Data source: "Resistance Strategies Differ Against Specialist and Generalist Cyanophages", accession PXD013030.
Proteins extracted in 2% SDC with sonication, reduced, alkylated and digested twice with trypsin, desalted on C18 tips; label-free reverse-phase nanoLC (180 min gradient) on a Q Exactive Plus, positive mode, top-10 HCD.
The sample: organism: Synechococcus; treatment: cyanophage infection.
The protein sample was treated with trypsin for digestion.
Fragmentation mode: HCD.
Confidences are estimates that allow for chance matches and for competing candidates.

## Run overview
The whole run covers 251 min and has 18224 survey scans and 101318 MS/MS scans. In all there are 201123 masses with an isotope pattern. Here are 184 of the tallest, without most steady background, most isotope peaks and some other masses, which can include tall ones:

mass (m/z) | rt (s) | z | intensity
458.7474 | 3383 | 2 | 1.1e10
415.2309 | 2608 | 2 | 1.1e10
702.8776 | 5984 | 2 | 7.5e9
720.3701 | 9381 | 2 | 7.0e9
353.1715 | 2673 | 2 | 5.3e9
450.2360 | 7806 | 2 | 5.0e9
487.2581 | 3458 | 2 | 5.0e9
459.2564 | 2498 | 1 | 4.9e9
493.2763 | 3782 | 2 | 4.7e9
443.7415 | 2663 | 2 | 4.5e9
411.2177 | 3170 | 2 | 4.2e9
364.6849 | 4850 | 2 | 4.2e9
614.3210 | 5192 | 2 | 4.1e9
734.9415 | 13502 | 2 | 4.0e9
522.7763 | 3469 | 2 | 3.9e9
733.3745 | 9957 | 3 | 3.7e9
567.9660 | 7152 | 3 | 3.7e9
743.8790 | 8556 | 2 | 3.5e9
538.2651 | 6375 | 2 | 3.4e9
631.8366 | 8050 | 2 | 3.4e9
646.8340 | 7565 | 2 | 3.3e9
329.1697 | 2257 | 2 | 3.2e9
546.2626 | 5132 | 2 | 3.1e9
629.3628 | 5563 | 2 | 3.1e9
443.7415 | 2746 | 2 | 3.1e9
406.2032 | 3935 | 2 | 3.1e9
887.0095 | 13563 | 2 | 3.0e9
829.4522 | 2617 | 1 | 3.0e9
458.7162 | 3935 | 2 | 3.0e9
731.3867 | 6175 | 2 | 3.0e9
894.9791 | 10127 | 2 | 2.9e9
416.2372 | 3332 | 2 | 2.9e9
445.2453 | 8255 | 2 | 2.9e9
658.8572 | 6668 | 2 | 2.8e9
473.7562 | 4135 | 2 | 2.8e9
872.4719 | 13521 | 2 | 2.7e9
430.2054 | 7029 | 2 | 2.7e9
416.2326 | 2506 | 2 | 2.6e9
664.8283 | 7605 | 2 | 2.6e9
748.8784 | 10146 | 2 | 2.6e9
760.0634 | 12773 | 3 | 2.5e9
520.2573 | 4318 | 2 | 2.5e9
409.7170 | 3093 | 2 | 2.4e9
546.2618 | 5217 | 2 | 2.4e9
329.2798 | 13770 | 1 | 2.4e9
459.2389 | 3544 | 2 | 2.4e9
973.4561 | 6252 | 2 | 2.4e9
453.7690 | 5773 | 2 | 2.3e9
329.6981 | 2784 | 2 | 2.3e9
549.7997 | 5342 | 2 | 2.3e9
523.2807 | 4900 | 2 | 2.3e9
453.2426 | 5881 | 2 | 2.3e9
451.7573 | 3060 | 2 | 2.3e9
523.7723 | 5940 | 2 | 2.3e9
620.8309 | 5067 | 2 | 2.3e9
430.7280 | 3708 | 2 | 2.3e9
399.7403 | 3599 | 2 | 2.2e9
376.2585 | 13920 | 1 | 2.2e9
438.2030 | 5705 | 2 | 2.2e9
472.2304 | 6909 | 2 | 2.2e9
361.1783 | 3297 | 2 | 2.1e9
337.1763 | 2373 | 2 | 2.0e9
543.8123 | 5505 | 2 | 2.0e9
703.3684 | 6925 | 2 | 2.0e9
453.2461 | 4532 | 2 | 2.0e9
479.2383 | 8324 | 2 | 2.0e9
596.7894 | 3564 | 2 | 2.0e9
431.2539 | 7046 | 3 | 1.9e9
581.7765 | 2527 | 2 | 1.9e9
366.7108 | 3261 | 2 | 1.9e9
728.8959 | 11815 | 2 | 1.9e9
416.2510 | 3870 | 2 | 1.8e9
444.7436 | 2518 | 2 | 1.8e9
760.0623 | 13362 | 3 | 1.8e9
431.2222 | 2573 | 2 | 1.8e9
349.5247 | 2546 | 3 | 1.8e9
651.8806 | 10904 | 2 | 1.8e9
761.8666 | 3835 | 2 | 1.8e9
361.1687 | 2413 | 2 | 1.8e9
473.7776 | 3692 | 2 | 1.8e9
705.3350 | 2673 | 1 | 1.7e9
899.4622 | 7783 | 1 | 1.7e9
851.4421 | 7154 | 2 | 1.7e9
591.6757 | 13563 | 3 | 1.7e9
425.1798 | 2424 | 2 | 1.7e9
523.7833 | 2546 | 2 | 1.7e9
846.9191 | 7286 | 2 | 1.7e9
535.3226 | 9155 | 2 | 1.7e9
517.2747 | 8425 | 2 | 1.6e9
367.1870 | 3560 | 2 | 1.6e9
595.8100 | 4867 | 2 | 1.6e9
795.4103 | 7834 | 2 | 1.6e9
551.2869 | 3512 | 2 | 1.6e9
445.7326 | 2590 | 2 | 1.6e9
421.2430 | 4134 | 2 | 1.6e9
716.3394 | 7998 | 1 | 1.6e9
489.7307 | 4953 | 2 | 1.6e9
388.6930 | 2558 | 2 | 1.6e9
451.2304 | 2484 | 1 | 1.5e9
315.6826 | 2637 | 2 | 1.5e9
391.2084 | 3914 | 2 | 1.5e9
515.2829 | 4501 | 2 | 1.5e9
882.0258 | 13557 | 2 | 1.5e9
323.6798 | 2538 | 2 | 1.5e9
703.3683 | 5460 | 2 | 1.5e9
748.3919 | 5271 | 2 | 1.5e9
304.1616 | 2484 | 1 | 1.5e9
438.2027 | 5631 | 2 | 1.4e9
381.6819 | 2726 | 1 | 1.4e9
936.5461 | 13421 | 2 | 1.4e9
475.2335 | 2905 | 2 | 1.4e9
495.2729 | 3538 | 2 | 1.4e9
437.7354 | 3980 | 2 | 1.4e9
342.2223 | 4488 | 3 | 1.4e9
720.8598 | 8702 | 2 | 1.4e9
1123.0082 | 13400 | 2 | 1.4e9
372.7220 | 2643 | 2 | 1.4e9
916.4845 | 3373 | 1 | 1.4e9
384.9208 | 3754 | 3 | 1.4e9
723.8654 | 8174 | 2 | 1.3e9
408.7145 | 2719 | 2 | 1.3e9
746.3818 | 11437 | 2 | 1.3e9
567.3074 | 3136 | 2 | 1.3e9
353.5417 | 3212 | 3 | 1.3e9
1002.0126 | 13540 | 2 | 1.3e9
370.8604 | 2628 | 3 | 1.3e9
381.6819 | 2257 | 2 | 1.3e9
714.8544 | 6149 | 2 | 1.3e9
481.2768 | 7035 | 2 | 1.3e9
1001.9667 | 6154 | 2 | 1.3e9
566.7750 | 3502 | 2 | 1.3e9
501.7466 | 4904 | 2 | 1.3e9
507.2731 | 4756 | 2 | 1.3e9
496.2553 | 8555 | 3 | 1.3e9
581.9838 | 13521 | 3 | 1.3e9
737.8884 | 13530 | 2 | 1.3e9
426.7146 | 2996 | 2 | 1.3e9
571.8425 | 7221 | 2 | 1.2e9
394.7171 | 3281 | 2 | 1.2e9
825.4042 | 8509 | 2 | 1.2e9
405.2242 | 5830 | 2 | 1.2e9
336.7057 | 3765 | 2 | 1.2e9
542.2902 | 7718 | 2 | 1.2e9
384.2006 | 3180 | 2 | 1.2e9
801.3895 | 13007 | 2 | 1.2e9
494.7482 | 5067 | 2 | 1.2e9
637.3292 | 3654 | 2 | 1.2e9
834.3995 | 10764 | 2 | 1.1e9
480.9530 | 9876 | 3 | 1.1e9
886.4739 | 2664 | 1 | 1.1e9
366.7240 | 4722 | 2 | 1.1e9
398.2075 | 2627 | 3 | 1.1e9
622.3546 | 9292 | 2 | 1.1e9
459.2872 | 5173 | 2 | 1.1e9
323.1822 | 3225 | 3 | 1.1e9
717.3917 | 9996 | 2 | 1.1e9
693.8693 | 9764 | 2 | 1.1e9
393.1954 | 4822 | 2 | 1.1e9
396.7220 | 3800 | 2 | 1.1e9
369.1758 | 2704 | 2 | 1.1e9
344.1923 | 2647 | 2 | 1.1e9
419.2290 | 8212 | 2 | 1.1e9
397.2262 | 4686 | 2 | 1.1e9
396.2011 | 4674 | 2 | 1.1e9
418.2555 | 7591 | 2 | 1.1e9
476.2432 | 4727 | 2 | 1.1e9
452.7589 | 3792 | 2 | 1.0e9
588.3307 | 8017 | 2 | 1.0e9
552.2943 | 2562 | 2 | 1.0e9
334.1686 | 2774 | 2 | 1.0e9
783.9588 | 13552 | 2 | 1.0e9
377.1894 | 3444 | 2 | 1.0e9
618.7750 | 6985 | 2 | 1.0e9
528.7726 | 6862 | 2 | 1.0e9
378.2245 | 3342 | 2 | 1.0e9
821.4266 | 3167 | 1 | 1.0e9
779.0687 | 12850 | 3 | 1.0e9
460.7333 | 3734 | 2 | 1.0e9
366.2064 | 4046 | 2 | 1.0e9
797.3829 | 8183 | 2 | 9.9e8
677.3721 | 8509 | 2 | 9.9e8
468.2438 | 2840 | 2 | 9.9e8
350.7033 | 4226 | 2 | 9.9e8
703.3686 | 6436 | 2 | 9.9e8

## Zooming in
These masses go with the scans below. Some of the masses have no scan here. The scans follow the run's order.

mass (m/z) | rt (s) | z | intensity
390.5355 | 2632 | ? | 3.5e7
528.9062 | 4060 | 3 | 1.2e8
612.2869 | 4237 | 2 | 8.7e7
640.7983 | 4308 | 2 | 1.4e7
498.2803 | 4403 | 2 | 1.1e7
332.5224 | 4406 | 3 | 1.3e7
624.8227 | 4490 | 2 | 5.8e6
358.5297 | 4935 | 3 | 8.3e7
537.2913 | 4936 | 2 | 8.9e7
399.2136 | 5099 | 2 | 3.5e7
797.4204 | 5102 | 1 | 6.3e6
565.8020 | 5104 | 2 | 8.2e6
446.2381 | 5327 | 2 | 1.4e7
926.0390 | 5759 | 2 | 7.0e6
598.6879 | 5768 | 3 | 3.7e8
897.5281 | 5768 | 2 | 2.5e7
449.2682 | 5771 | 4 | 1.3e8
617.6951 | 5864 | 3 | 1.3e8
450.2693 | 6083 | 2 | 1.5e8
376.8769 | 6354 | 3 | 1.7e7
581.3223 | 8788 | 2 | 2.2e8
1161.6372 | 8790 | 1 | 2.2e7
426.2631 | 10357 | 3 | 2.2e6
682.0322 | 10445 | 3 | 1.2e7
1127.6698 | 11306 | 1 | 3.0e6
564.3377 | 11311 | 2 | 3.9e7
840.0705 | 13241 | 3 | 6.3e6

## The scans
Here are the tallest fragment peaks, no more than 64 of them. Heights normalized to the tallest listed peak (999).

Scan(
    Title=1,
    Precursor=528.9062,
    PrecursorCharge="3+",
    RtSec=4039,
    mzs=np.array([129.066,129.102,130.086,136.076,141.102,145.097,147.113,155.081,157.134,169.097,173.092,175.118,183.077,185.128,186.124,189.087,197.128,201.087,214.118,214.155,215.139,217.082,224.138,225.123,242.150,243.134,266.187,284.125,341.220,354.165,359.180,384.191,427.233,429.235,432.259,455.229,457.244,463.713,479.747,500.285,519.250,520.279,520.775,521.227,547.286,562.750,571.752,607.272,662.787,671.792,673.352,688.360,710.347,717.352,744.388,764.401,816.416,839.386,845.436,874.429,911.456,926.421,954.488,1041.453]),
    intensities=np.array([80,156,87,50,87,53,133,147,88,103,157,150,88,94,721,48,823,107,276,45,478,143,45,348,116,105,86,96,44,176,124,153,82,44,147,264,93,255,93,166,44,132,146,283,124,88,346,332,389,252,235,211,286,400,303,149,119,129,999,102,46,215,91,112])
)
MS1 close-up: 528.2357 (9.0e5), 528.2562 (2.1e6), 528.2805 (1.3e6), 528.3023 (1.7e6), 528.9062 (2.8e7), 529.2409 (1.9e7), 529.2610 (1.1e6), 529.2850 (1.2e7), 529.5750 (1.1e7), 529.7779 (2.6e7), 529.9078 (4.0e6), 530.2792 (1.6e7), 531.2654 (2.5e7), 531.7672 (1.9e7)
Peptide: unknown

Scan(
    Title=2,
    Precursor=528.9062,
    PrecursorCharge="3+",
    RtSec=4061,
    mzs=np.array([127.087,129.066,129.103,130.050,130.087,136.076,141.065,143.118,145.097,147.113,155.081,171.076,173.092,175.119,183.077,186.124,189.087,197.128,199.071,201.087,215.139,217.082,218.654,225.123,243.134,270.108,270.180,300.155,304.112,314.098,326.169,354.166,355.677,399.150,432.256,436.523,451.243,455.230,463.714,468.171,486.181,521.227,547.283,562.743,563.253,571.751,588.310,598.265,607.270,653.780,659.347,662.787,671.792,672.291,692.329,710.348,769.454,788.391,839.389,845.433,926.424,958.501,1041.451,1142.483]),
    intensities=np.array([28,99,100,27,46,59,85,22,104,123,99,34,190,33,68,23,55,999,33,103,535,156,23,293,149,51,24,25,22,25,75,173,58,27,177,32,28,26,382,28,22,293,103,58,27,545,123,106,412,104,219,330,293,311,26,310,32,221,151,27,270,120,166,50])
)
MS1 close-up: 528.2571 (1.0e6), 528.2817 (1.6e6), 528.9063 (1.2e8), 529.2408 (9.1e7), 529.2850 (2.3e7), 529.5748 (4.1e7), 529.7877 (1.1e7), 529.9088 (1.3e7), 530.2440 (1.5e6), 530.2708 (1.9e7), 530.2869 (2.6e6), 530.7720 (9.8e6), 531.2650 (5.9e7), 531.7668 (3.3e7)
Peptide: no confident match

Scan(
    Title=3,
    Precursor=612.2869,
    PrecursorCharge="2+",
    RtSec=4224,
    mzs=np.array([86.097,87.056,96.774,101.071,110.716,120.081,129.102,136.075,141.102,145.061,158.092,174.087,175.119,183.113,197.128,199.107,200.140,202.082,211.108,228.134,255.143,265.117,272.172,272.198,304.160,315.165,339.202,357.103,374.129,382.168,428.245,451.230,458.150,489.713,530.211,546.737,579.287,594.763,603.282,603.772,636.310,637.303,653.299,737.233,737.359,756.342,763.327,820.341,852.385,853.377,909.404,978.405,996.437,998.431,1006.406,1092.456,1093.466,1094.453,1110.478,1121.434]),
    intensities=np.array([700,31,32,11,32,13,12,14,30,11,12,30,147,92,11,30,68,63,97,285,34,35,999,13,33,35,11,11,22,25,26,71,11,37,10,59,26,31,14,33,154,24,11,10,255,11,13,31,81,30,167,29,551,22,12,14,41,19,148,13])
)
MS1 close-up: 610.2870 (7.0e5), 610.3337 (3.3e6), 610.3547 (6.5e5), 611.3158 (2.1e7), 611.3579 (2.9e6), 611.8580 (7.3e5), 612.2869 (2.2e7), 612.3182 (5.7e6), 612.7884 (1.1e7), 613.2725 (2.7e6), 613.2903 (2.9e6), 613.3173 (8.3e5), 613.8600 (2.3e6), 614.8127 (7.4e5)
Peptide: INSGDTGQFER - 0.99
Assigned peaks:
  86.097 imm(L/I)
  996.437 y9
  228.134 b2
  737.359 y6
  909.404 y8
  636.310 y5
  1110.478 y10
  175.119 y1
  211.108 b2-NH3
  852.385 y7
  451.230 y3
  200.140 a2
  202.082 internal NS
  546.737 y10-H2O²⁺
  489.713 y9-H2O²⁺
  315.165 b3
  304.160 y2
  603.772 parent-NH3²⁺
  87.056 imm(N)
  174.087 internal NS-CO
  579.287 y4
  374.129 internal NSGD
  603.282 parent-H2O²⁺
  120.081 imm(F)
  158.092 y1-NH3
  145.061 internal SG
  101.071 imm(Q)

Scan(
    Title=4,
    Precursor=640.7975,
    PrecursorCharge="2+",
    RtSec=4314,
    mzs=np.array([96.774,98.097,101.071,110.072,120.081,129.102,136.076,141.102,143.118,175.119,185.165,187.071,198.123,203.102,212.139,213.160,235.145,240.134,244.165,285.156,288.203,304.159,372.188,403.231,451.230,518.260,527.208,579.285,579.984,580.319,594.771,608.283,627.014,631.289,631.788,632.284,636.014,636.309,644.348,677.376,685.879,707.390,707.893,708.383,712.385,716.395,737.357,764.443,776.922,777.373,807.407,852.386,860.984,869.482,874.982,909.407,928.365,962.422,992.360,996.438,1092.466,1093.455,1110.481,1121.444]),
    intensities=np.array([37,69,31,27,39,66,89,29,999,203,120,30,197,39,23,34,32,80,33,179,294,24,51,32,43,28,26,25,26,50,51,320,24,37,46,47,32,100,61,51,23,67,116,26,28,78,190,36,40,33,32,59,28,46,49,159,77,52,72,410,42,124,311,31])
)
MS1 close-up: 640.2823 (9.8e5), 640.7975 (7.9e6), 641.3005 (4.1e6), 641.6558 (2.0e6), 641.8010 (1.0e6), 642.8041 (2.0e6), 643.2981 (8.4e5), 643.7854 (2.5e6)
Against scan 3, the neutral mass is about 57.02 Da heavier. Shared peaks include that scan's y3, y4, y5, y6, y7, y8, y9 and y10. Shifted by that mass: that scan's b2 to 285.156, b3 to 372.188.
Peptide: (+57.02)-INSGDTGQFER - 0.80; alternatively anything else - 0.20
Assigned peaks:
  143.118 a1
  996.438 y9
  1110.481 y10
  175.119 y1
  737.357 y6
  285.156 b2
  909.407 y8
  1093.455 y10-NH3
  636.309 y5
  852.386 y7
  372.188 b3
  632.284 parent-NH3²⁺
  631.788 parent-H2O²⁺
  451.230 y3
  1092.466 y10-H2O
  120.081 imm(F)
  101.071 imm(Q)
  527.208 b5-NH3
  579.285 y4
  304.159 y2

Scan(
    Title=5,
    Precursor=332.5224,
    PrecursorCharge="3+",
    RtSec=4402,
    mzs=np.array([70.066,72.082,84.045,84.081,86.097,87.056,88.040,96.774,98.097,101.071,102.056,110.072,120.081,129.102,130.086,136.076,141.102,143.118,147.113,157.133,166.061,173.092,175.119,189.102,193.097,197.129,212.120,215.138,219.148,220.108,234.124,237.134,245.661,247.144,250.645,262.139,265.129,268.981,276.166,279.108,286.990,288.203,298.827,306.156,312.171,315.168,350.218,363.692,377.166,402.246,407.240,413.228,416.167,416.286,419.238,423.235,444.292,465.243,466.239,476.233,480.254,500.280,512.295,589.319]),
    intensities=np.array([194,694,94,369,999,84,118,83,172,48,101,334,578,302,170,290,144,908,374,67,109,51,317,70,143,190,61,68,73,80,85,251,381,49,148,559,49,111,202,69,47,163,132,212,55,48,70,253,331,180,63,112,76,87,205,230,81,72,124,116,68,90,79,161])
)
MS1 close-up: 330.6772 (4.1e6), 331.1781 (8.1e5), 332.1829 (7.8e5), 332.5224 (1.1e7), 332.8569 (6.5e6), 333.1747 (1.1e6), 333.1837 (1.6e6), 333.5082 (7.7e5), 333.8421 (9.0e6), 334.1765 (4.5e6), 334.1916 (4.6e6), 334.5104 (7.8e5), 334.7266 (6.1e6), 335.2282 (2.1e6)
Peptide: (+57.02)-LVHLVDDK - 0.85; alternatively anything else - 0.15
Assigned peaks:
  86.097 imm(L/I)
  143.118 a1
  72.082 imm(V)
  262.139 y2
  147.113 y1
  84.081 imm(K-NH3)
  110.072 imm(H)
  377.166 y3
  129.102 y1-H2O
  363.692 y6²⁺
  237.134 internal VH
  130.086 y1-NH3
  589.319 y5
  88.040 imm(D)
  476.233 y4
  413.228 y7²⁺
  465.243 internal HLVD
  350.218 internal VHL
  407.240 b3

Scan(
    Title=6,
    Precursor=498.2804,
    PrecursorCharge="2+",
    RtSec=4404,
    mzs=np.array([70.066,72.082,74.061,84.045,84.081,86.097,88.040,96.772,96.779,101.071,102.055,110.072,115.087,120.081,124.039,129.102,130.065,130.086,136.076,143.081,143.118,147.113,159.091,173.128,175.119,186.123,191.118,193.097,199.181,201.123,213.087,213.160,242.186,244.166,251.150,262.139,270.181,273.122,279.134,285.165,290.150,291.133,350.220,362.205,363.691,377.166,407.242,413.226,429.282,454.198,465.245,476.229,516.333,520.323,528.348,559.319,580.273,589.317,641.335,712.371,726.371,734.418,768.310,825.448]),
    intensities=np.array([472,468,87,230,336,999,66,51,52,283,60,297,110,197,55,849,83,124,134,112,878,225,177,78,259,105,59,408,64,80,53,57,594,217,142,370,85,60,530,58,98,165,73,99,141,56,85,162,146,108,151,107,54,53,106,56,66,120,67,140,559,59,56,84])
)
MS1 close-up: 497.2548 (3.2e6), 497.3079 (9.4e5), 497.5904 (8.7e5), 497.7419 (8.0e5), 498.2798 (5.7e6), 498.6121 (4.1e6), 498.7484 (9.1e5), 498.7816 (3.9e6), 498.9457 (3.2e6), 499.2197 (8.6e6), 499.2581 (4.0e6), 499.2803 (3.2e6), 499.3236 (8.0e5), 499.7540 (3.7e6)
The same neutral mass as scan 5, at another charge and at about the same time. Recurring here: that scan's b3, y1, y2, y3, y4, y5, y6²⁺ and y7²⁺.
Peptide: (+57.02)-LVHLVDDK - 0.80; alternatively anything else - 0.20
Assigned peaks:
  86.097 imm(L/I)
  143.118 a1
  129.102 y1-H2O
  242.186 a2
  726.371 y6
  72.082 imm(V)
  262.139 y2
  84.081 imm(K-NH3)
  110.072 imm(H)
  147.113 y1
  413.226 y7²⁺
  465.245 internal HLVD
  251.150 internal HL
  363.691 y6²⁺
  130.086 y1-NH3
  589.317 y5
  476.229 y4
  270.181 b2
  407.242 b3
  825.448 y7
  350.220 internal VHL
  88.040 imm(D)
  734.418 b6
  213.160 internal LV
  377.166 y3
  520.323 b4

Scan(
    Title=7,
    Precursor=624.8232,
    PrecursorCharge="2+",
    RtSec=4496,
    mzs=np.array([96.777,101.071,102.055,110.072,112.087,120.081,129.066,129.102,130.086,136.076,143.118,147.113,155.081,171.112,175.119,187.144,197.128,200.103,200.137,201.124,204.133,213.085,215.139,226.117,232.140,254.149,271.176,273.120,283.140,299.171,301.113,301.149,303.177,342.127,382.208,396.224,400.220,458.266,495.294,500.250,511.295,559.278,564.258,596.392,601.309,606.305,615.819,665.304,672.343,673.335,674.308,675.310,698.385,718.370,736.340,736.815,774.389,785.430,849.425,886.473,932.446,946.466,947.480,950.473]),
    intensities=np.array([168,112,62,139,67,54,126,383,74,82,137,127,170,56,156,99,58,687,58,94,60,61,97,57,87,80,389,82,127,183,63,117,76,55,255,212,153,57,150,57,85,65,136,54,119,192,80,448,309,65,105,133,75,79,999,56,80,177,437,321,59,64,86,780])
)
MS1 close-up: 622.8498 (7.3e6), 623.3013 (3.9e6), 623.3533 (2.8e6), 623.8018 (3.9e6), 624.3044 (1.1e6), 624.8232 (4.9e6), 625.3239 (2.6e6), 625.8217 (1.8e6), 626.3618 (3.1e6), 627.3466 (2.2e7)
Peptide: AGAVTIATNM(+15.99)AGR - 0.99
Assigned peaks:
  736.340 y7
  950.473 y9
  200.103 b3
  665.304 y6
  849.425 y8
  271.176 a4
  886.473 y9-CH4SO
  672.343 y7-CH4SO
  382.208 b5-H2O
  299.171 b4
  785.430 y8-CH4SO
  175.119 y1
  400.220 b5
  495.294 b6-H2O
  143.118 internal AV-CO
  564.258 y5
  129.066 b2
  601.309 y6-CH4SO
  101.071 a2
  187.144 internal TI-CO
  215.139 internal TI
  201.124 internal VT
  232.140 y2
  615.819 parent-H2O²⁺
  303.177 y3
  112.087 imm(R-NH3)
  946.466 b10
  197.128 internal TI-H2O
  171.112 internal AV

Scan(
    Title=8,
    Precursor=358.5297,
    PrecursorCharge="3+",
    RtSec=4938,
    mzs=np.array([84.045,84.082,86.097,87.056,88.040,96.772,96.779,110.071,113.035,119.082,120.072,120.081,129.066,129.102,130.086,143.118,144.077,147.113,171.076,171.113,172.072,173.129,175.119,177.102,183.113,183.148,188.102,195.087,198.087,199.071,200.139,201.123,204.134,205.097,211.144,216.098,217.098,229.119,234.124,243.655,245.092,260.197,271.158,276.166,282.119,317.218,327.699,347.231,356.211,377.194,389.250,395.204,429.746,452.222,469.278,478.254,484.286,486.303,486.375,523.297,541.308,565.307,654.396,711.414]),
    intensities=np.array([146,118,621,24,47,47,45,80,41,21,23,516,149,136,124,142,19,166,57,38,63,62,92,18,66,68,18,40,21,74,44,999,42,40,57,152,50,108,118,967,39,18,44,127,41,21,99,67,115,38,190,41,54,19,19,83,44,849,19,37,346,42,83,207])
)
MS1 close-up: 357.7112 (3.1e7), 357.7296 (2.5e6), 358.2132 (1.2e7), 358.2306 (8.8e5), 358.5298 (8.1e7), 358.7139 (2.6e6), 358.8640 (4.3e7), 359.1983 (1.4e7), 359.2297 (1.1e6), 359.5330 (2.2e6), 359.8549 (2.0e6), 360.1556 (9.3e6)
Peptide: TNFGIGHSIK - 0.99
Assigned peaks:
  86.097 imm(L/I)
  120.081 imm(F)
  541.308 y5
  711.414 y7
  147.113 y1
  216.098 b2
  129.102 y1-H2O
  130.086 y1-NH3
  84.082 imm(K-NH3)
  356.211 y7²⁺
  327.699 y6²⁺
  654.396 y6
  478.254 y9-NH3²⁺
  110.071 imm(H)
  199.071 b2-NH3
  347.231 y3
  429.746 y8²⁺
  484.286 y4
  271.158 y5²⁺
  395.204 internal IGHS
  282.119 internal GHS
  523.297 y5-H2O
  87.056 imm(N)
  198.087 b2-H2O
  260.197 y2
  188.102 a2

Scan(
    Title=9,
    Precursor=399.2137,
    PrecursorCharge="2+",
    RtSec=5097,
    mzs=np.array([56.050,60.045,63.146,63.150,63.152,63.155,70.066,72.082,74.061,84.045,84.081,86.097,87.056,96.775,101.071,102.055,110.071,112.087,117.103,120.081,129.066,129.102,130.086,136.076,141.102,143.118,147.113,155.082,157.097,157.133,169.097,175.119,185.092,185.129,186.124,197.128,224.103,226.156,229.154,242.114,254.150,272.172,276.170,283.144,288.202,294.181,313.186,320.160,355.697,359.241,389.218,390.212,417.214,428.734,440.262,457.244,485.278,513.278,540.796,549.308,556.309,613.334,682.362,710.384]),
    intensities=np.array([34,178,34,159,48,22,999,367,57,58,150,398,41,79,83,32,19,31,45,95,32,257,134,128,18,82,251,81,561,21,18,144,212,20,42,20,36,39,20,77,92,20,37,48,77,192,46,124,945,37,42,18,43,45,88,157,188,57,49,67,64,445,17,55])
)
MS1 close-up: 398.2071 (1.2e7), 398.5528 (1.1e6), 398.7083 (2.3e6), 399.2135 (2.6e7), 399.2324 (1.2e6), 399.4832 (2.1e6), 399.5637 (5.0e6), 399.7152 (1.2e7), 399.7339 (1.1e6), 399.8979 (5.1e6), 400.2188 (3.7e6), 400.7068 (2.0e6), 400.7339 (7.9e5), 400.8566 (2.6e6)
Peptide: SPGVYFK - 0.99
Assigned peaks:
  70.066 imm(P)
  355.697 y6²⁺
  157.097 a2
  613.334 y5
  72.082 imm(V)
  129.102 y1-H2O
  147.113 y1
  185.092 b2
  294.181 y2
  60.045 a1
  457.244 y3
  84.081 imm(K-NH3)
  130.086 y1-NH3
  136.076 imm(Y)
  320.160 internal GVY
  120.081 imm(F)
  254.150 internal PGV
  155.082 internal PG
  242.114 b3
  556.309 y4
  710.384 y6
  417.214 internal PGVY
  276.170 y2-H2O
  224.103 b3-H2O

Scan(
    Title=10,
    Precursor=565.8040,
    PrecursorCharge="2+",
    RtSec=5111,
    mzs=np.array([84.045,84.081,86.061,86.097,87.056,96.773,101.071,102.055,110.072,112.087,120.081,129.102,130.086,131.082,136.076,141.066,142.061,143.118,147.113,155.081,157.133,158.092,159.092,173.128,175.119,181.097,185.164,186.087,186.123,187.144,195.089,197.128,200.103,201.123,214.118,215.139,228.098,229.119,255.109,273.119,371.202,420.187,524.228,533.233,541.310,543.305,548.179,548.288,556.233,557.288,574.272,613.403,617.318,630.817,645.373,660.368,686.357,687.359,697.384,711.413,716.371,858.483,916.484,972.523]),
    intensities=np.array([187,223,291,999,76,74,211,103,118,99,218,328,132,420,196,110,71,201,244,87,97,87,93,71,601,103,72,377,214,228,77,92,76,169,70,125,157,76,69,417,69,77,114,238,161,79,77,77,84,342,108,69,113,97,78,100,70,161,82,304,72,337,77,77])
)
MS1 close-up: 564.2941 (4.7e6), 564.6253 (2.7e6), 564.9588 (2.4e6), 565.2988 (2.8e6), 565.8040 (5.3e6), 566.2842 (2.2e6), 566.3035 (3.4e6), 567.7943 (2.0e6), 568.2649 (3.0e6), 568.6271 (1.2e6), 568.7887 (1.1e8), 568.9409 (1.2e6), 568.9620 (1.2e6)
Compared with scan 8, the neutral mass is about 57.03 Da heavier. Recurring here: that scan's y1, y5 and y7. Moved by the same mass: scan 8's b2 to 273.119.
Peptide: (+57.02)-TNFGIGHSIK - 0.85; alternatively anything else - 0.15
Assigned peaks:
  86.097 imm(L/I)
  131.082 a1
  273.119 b2
  557.288 parent-NH3²⁺
  858.483 y8
  129.102 y1-H2O
  711.413 y7
  147.113 y1
  84.081 imm(K-NH3)
  120.081 imm(F)
  541.310 y5
  130.086 y1-NH3
  110.072 imm(H)
  972.523 y9
  420.187 b3
  87.056 imm(N)
  255.109 b2-H2O

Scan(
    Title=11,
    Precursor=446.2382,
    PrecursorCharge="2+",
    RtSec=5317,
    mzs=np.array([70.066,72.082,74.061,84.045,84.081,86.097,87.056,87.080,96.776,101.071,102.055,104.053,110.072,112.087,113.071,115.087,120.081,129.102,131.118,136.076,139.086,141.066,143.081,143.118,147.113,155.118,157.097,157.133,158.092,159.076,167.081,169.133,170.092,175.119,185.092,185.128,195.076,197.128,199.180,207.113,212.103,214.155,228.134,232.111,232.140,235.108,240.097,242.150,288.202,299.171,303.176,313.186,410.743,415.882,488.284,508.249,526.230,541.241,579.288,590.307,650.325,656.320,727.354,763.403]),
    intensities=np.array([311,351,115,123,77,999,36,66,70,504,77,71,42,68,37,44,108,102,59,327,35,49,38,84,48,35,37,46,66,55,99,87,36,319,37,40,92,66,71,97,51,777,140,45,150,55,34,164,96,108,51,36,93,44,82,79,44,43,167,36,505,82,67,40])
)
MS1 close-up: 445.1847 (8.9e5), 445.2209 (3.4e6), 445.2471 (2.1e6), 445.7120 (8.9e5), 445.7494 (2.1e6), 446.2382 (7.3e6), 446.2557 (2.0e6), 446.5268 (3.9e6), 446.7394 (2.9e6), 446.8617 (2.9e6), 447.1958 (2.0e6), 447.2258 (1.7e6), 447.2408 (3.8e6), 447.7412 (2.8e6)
Peptide: (+57.02)-ALAAFEGR - 0.80; alternatively anything else - 0.20
Assigned peaks:
  86.097 imm(L/I)
  214.155 a2
  650.325 y6
  101.071 a1
  175.119 y1
  579.288 y5
  242.150 b2
  232.140 y2
  84.045 imm(E-H2O)
  120.081 imm(F)
  508.249 y4
  102.055 imm(E)
  112.087 imm(R-NH3)
  158.092 y1-NH3
  157.133 internal LA-CO
  115.087 internal AA-CO
  185.128 internal LA
  763.403 y7
  143.081 internal AA
  313.186 b3

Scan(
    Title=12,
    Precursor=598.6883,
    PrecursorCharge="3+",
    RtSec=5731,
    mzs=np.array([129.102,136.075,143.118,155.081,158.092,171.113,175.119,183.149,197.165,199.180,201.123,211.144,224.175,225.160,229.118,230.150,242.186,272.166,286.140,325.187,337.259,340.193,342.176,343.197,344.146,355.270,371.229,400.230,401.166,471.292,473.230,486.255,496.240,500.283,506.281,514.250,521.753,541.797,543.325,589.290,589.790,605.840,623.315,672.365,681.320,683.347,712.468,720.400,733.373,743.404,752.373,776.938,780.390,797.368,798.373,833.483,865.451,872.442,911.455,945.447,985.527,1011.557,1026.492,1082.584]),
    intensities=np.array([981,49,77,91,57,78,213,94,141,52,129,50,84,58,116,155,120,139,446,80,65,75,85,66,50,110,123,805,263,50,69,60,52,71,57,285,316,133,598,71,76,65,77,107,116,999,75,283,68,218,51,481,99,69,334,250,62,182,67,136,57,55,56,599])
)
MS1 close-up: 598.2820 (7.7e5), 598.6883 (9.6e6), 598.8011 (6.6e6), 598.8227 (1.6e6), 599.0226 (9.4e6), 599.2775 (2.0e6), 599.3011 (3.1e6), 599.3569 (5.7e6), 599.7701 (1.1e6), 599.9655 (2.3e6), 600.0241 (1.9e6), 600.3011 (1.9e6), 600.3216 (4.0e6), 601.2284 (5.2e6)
Peptide: KLIGATKPLEAEPGTIR - 0.99
Assigned peaks:
  1082.584 y10
  543.325 y5
  776.938 y15²⁺
  720.400 y14²⁺
  833.483 y16²⁺
  743.404 y7
  175.119 y1
  872.442 y8
  272.166 y5²⁺
  541.797 y10²⁺
  242.186 b2
  355.270 b3
  672.365 y6
  224.175 b2-H2O
  712.468 b7
  343.197 internal IGAT
  337.259 b3-H2O
  605.840 y11²⁺
  225.160 b2-NH3
  158.092 y1-NH3
  985.527 y9

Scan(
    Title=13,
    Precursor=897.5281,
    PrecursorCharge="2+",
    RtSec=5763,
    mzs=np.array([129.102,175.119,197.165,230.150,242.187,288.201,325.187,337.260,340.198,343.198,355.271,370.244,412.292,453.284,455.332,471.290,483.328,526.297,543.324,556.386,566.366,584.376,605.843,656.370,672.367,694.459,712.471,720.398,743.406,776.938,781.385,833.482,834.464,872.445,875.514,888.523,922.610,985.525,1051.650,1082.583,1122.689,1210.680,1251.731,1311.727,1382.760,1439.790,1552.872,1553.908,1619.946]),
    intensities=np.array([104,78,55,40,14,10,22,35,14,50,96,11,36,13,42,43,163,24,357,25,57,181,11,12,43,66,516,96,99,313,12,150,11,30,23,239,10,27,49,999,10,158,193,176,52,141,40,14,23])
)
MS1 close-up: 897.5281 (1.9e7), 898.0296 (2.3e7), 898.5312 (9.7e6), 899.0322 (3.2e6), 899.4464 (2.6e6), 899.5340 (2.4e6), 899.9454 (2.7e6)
The same neutral mass as scan 12, in a different charge state. Shared peaks include scan 12's y7, y8, y9, y10, y11²⁺, y14²⁺, y15²⁺ and y16²⁺.
Peptide: KLIGATKPLEAEPGTIR - 0.99
Assigned peaks:
  1082.583 y10
  712.471 b7
  543.324 y5
  776.938 y15²⁺
  888.523 parent-H2O²⁺
  1251.731 b12
  584.376 b6
  1311.727 y12
  483.328 b5
  1210.680 y11
  833.482 y16²⁺
  1439.790 y14
  743.406 y7
  355.271 b3
  720.398 y14²⁺
  175.119 y1
  694.459 b7-H2O
  566.366 b6-H2O
  1382.760 y13
  343.198 internal IGAT
  1051.650 b10
  672.367 y6
  455.332 a5
  230.150 internal TK
  1552.872 y15
  412.292 b4
  337.260 b3-H2O
  872.445 y8
  985.525 y9
  556.386 a6
  526.297 y5-NH3
  1619.946 b16
  242.187 b2
  656.370 y12²⁺
  605.843 y11²⁺
  1122.689 b11
  922.610 b9
  288.201 y2

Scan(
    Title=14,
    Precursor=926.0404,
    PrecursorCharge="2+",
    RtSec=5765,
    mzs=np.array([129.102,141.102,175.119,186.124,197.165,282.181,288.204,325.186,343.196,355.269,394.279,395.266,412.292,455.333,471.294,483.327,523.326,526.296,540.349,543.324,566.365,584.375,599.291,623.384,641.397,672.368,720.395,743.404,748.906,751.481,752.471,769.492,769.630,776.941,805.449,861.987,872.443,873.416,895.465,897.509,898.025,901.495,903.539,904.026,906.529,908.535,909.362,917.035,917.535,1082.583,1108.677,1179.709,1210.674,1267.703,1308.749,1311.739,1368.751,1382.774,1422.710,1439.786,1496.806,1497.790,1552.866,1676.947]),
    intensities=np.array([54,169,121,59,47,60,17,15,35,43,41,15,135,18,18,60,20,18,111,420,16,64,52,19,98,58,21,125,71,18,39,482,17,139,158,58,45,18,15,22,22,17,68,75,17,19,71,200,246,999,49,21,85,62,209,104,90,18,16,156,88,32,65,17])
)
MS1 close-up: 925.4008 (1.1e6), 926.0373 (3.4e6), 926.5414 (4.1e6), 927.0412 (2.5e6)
Peptide: (+57.02)-KLIGATKPLEAEPGTIR - 0.45; alternatively K(+57.02)LIGATKPLEAEPGTIR - 0.05; alternatively KLIGATK(+57.02)PLEAEPGTIR - 0.05; alternatively anything else - 0.45
Positional isomers that this scan does not fully resolve.
Assigned peaks under the best match:
  1082.583 y10
  769.492 b7
  543.324 y5
  917.535 parent-H2O²⁺+i
  1308.749 b12
  917.035 parent-H2O²⁺
  1439.786 y14
  776.941 y15²⁺
  412.292 b3
  743.404 y7
  175.119 y1
  540.349 b5
  1311.739 y12
  641.397 b6
  1210.674 y11
  1552.866 y15
  282.181 b2-NH3
  186.124 b1
  672.368 y6
  1108.677 b10
  872.443 y8
  394.279 b3-H2O
  752.471 b7-NH3
  343.196 internal IGAT
  1179.709 b11
  720.395 y14²⁺
  523.326 b5-NH3
  623.384 b6-H2O
  751.481 b7-H2O
  526.296 y5-NH3
  1382.774 y13
  1676.947 b16
  288.204 y2
  395.266 b3-NH3

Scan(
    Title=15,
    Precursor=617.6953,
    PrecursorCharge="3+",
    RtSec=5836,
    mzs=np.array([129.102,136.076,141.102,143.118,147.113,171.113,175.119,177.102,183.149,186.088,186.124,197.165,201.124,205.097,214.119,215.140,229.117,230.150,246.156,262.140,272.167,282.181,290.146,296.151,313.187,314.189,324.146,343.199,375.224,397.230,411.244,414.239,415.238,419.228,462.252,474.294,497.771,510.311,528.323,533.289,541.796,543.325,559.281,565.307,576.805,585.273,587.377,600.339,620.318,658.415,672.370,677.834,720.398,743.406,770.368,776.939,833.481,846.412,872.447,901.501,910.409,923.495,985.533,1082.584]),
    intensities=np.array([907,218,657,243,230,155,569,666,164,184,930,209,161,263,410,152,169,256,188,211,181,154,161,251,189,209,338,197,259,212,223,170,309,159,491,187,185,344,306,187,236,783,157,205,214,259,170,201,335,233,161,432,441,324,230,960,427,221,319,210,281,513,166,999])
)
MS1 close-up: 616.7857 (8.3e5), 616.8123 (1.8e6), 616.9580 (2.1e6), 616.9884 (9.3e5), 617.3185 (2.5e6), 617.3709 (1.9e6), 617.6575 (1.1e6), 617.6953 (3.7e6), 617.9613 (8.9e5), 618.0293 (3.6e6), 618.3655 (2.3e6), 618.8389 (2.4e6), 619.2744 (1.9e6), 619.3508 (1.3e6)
Peptide: K(+57.02)LIGATKPLEAEPGTIR - 0.50; alternatively (+57.02)-KLIGATKPLEAEPGTIR - 0.40
Positional isomers that this scan does not fully resolve.
Assigned peaks under the best match:
  1082.584 y10
  776.939 y15²⁺
  186.124 y3-H2O²⁺
  543.325 y5
  141.102 b2-H2O²⁺
  175.119 y1
  720.398 y14²⁺
  833.481 y16²⁺
  743.406 y7
  872.447 y8
  541.796 y10²⁺
  343.199 internal IGAT
  272.167 y5²⁺
  985.533 y9
  672.370 y6
  282.181 b2-NH3

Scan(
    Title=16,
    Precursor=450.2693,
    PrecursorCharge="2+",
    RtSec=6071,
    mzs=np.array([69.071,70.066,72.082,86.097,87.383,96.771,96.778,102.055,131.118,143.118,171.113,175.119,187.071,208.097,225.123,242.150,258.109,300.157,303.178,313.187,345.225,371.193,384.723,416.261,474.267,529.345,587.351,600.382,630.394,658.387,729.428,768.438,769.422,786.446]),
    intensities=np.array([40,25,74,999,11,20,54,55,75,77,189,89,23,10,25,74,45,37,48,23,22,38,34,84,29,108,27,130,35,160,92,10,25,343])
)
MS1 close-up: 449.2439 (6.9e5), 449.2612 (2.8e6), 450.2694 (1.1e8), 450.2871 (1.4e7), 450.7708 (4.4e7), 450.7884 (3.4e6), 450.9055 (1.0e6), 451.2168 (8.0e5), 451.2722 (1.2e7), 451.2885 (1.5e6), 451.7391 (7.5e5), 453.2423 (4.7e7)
Peptide: unidentified

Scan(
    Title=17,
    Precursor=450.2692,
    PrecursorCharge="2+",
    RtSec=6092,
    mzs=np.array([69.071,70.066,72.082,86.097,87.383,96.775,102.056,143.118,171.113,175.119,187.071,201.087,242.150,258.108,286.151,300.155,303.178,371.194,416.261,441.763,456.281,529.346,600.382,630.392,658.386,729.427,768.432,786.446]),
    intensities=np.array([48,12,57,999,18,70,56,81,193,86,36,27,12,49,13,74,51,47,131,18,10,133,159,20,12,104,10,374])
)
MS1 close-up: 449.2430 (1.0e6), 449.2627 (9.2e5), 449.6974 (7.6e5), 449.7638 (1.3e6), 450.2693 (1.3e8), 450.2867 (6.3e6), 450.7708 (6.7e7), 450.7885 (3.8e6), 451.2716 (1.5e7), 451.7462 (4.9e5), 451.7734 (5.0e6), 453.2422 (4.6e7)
Peptide: (+57.02)-LEALIQR - 0.30; alternatively (+57.02)-IEALLQR - 0.30; alternatively (+57.02)-IEAILQR - 0.30; alternatively anything else - 0.10
I/L variants: identical fragment masses.
Assigned peaks under the best match:
  86.097 imm(L/I)
  171.113 b1
  600.382 y5
  529.346 y4
  416.261 y3
  729.427 y6
  175.119 y1
  143.118 a1
  300.155 b2
  102.056 imm(E)
  303.178 y2
  371.194 b3
  201.087 internal EA
  286.151 y2-NH3
  242.150 internal IQ

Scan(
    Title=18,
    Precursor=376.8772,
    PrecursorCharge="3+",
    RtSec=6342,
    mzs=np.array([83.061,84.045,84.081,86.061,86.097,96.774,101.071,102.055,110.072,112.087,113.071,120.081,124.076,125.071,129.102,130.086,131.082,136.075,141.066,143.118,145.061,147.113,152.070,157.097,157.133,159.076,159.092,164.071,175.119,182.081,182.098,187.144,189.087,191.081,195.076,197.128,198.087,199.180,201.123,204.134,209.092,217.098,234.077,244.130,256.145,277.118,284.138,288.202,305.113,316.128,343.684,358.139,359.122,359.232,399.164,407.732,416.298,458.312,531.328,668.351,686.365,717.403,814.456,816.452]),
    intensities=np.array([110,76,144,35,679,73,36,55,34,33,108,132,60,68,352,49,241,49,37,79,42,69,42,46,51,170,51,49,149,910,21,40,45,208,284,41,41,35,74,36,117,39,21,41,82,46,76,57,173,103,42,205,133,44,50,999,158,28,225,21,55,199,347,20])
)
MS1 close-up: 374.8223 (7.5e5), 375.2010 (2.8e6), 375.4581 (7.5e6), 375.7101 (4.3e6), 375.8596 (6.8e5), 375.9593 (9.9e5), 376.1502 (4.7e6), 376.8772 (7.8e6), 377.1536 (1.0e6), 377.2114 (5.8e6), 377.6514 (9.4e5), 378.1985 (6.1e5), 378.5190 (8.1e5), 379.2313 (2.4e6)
Peptide: ASGVPWDLRK - 0.99
Assigned peaks:
  407.732 y6²⁺
  86.097 imm(L/I)
  129.102 y1-H2O
  814.456 y6
  131.082 a2
  531.328 y4
  717.403 y5
  159.076 b2
  416.298 y3
  84.081 imm(K-NH3)
  256.145 internal PW-CO
  284.138 internal PW
  147.113 y1
  159.092 imm(W)
  399.164 internal PWD
  130.086 y1-NH3
  157.097 internal GV
  145.061 internal SG
  198.087 b3-H2O
  197.128 internal VP
  244.130 internal SGV
  141.066 b2-H2O
  112.087 imm(R-NH3)
  668.351 internal PWDLR

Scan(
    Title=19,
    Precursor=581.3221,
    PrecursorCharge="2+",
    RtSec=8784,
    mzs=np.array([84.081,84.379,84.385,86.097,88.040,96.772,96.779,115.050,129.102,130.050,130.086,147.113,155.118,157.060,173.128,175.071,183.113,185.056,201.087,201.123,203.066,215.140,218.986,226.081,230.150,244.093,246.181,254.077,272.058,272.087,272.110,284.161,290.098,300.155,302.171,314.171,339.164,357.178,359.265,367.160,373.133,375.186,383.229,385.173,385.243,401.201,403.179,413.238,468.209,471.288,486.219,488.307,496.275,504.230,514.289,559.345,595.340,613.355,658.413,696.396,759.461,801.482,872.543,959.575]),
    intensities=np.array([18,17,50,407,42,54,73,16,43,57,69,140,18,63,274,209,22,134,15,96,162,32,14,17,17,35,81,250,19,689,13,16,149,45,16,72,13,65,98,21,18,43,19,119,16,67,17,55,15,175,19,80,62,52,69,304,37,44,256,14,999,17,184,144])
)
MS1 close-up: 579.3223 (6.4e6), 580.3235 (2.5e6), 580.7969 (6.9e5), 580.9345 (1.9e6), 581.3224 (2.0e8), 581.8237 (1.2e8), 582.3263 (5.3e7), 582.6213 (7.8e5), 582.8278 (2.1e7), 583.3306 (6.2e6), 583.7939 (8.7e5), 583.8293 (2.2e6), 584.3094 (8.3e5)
Peptide: DSSLTVAELVK - 0.99
Assigned peaks:
  759.461 y7
  272.087 b3-H2O
  86.097 imm(L/I)
  559.345 y5
  173.128 internal SL-CO
  658.413 y6
  175.071 a2
  872.543 y8
  203.066 b2
  290.098 b3
  959.575 y9
  147.113 y1
  185.056 b2-H2O
  385.173 b4-H2O
  359.265 y3
  201.123 internal SL
  246.181 y2
  488.307 y4
  314.171 internal AEL
  130.086 y1-NH3
  401.201 internal TVAE
  413.238 internal VAEL
  504.230 b5
  300.155 internal VAE
  129.102 y1-H2O
  375.186 a4
  88.040 a1
  215.140 internal LT
  183.113 internal SL-H2O
  486.219 b5-H2O
  84.081 imm(K-NH3)
  403.179 b4
  284.161 internal SLT-H2O
  385.243 internal LTVA
  302.171 internal SLT
  201.087 internal AE

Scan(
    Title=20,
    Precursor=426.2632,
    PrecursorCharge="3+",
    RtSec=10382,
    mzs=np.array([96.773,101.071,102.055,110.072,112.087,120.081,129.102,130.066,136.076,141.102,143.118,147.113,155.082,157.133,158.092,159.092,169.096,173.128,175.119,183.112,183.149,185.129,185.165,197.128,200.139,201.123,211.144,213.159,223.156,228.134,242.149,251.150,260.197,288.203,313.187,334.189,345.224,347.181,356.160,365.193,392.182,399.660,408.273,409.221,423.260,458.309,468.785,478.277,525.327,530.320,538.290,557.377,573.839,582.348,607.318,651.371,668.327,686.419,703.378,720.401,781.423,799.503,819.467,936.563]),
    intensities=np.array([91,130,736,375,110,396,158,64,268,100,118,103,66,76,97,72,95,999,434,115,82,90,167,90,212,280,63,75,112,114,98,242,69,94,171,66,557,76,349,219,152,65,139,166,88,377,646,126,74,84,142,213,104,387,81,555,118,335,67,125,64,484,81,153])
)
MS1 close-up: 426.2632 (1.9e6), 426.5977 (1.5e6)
Peptide: INLHLEVLGLR - 0.99
Assigned peaks:
  102.055 imm(E)
  468.785 y8²⁺
  345.224 y3
  799.503 y7
  175.119 y1
  582.348 y10²⁺
  458.309 y4
  110.072 imm(H)
  686.419 y6
  365.193 internal NLH
  557.377 y5
  200.139 a2
  936.563 y8
  478.277 b4
  720.401 b6
  228.134 b2
  112.087 imm(R-NH3)
  573.839 y10-NH3²⁺
  158.092 y1-NH3
  288.203 y2
  819.467 b7
  525.327 y9²⁺
  703.378 b6-NH3

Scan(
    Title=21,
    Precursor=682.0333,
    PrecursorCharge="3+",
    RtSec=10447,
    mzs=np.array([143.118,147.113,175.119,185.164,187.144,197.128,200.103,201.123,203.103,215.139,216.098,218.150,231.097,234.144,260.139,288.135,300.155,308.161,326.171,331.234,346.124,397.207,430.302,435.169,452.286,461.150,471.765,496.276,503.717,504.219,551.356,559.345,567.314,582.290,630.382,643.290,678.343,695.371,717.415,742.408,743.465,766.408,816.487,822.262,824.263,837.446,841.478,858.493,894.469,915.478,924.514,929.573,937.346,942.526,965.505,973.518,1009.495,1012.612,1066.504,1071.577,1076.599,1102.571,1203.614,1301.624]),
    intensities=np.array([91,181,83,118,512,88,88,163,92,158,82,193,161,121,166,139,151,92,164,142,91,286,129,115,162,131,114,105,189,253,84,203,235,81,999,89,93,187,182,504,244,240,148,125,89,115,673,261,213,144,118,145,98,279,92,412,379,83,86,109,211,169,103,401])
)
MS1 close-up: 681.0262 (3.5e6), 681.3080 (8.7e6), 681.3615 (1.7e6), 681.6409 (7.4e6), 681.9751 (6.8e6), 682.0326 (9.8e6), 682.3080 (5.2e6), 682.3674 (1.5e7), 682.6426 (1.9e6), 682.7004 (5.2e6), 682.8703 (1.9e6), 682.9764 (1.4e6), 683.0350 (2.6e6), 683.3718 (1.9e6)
Peptide: TLLREEVTEDDIAEVIAK - 0.99
Assigned peaks:
  630.382 y6
  841.478 b7
  187.144 a2
  742.408 b6
  973.518 y9
  1301.624 b11
  942.526 b8
  858.493 y8
  743.465 y7
  559.345 y5
  218.150 y2
  147.113 y1
  1102.571 y10
  201.123 y2-NH3
  231.097 internal TE
  215.139 b2
  300.155 internal DIA
  915.478 y16²⁺
  331.234 y3
  461.150 internal TEDD
  430.302 y4
  924.514 b8-H2O
  471.765 b8²⁺
  1071.577 b9
  1203.614 y11
  203.103 internal TE-CO
  346.124 internal TED
  197.128 b2-H2O

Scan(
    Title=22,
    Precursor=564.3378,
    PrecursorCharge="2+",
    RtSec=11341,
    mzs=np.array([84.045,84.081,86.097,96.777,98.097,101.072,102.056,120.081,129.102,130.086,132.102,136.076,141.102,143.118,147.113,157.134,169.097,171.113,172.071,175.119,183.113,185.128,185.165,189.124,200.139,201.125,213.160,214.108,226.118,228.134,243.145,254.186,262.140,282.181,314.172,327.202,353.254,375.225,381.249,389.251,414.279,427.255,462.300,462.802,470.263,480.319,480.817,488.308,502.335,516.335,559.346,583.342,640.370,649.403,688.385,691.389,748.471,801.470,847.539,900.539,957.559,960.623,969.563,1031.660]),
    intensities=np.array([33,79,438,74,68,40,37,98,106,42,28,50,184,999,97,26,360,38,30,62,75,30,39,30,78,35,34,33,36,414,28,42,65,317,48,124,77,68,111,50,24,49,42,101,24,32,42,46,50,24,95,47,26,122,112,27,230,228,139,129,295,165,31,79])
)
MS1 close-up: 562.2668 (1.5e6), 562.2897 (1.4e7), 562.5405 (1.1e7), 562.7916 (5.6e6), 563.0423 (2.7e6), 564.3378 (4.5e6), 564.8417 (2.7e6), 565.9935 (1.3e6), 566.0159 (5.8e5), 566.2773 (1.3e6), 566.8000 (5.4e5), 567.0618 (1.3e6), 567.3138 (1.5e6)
Peptide: (+57.02)-IGVLEALIDK - 0.85; alternatively anything else - 0.15
Assigned peaks:
  143.118 a1
  86.097 imm(L/I)
  228.134 b2
  957.559 y9
  801.470 y7
  900.539 y8
  327.202 b3
  688.385 y6
  129.102 y1-H2O
  147.113 y1
  559.346 y5
  84.081 imm(K-NH3)
  200.139 a2
  375.225 y3
  262.140 y2
  427.255 internal LEAL
  314.172 internal LEA
  488.308 y4
  130.086 y1-NH3
  185.165 internal VL-CO
  171.113 b1
  102.056 imm(E)
  213.160 internal VL
  84.045 imm(E-H2O)
  185.128 internal AL
  640.370 b6
  157.134 internal AL-CO

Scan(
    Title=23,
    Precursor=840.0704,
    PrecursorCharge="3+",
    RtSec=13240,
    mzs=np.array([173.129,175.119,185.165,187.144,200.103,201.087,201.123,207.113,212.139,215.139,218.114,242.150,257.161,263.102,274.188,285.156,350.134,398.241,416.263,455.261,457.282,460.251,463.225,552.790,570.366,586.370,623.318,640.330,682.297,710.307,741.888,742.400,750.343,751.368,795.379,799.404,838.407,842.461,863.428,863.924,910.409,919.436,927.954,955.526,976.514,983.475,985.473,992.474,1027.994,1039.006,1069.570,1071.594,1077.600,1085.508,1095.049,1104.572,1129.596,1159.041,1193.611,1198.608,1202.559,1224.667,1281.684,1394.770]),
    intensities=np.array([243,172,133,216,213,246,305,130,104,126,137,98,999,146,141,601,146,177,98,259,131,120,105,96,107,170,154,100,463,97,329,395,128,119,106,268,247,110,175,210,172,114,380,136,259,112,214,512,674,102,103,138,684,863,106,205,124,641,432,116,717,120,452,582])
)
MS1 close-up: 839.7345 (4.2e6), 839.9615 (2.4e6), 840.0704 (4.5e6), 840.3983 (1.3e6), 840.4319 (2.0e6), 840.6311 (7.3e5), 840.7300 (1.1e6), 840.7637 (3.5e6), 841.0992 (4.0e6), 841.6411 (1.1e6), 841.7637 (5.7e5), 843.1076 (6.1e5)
Peptide: none found

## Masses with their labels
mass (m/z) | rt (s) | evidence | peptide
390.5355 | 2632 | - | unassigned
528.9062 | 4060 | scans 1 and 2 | unassigned
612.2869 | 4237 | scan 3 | INSGDTGQFER
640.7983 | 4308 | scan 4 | (+57.02)-INSGDTGQFER (uncertain)
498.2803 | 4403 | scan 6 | (+57.02)-LVHLVDDK (uncertain)
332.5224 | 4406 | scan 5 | (+57.02)-LVHLVDDK
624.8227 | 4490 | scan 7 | AGAVTIATNM(+15.99)AGR
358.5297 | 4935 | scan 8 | TNFGIGHSIK
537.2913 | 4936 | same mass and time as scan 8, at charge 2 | TNFGIGHSIK
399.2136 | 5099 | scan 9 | SPGVYFK
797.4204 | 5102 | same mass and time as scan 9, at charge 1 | SPGVYFK
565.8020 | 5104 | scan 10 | (+57.02)-TNFGIGHSIK
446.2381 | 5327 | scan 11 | (+57.02)-ALAAFEGR (uncertain)
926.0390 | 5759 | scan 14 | (+57.02)-KLIGATKPLEAEPGTIR (only a guess)
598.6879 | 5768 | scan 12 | KLIGATKPLEAEPGTIR
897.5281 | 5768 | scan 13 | KLIGATKPLEAEPGTIR
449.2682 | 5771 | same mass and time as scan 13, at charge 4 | KLIGATKPLEAEPGTIR
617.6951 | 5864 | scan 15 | K(+57.02)LIGATKPLEAEPGTIR (site uncertain)
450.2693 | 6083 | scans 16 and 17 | (+57.02)-LEALIQR (I or L uncertain)
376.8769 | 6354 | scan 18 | ASGVPWDLRK
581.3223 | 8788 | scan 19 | DSSLTVAELVK
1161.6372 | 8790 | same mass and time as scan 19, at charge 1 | DSSLTVAELVK
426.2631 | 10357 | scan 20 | INLHLEVLGLR
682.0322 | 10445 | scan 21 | TLLREEVTEDDIAEVIAK
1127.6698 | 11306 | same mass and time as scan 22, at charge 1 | (+57.02)-IGVLEALIDK
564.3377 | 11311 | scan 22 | (+57.02)-IGVLEALIDK
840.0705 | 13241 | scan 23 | unassigned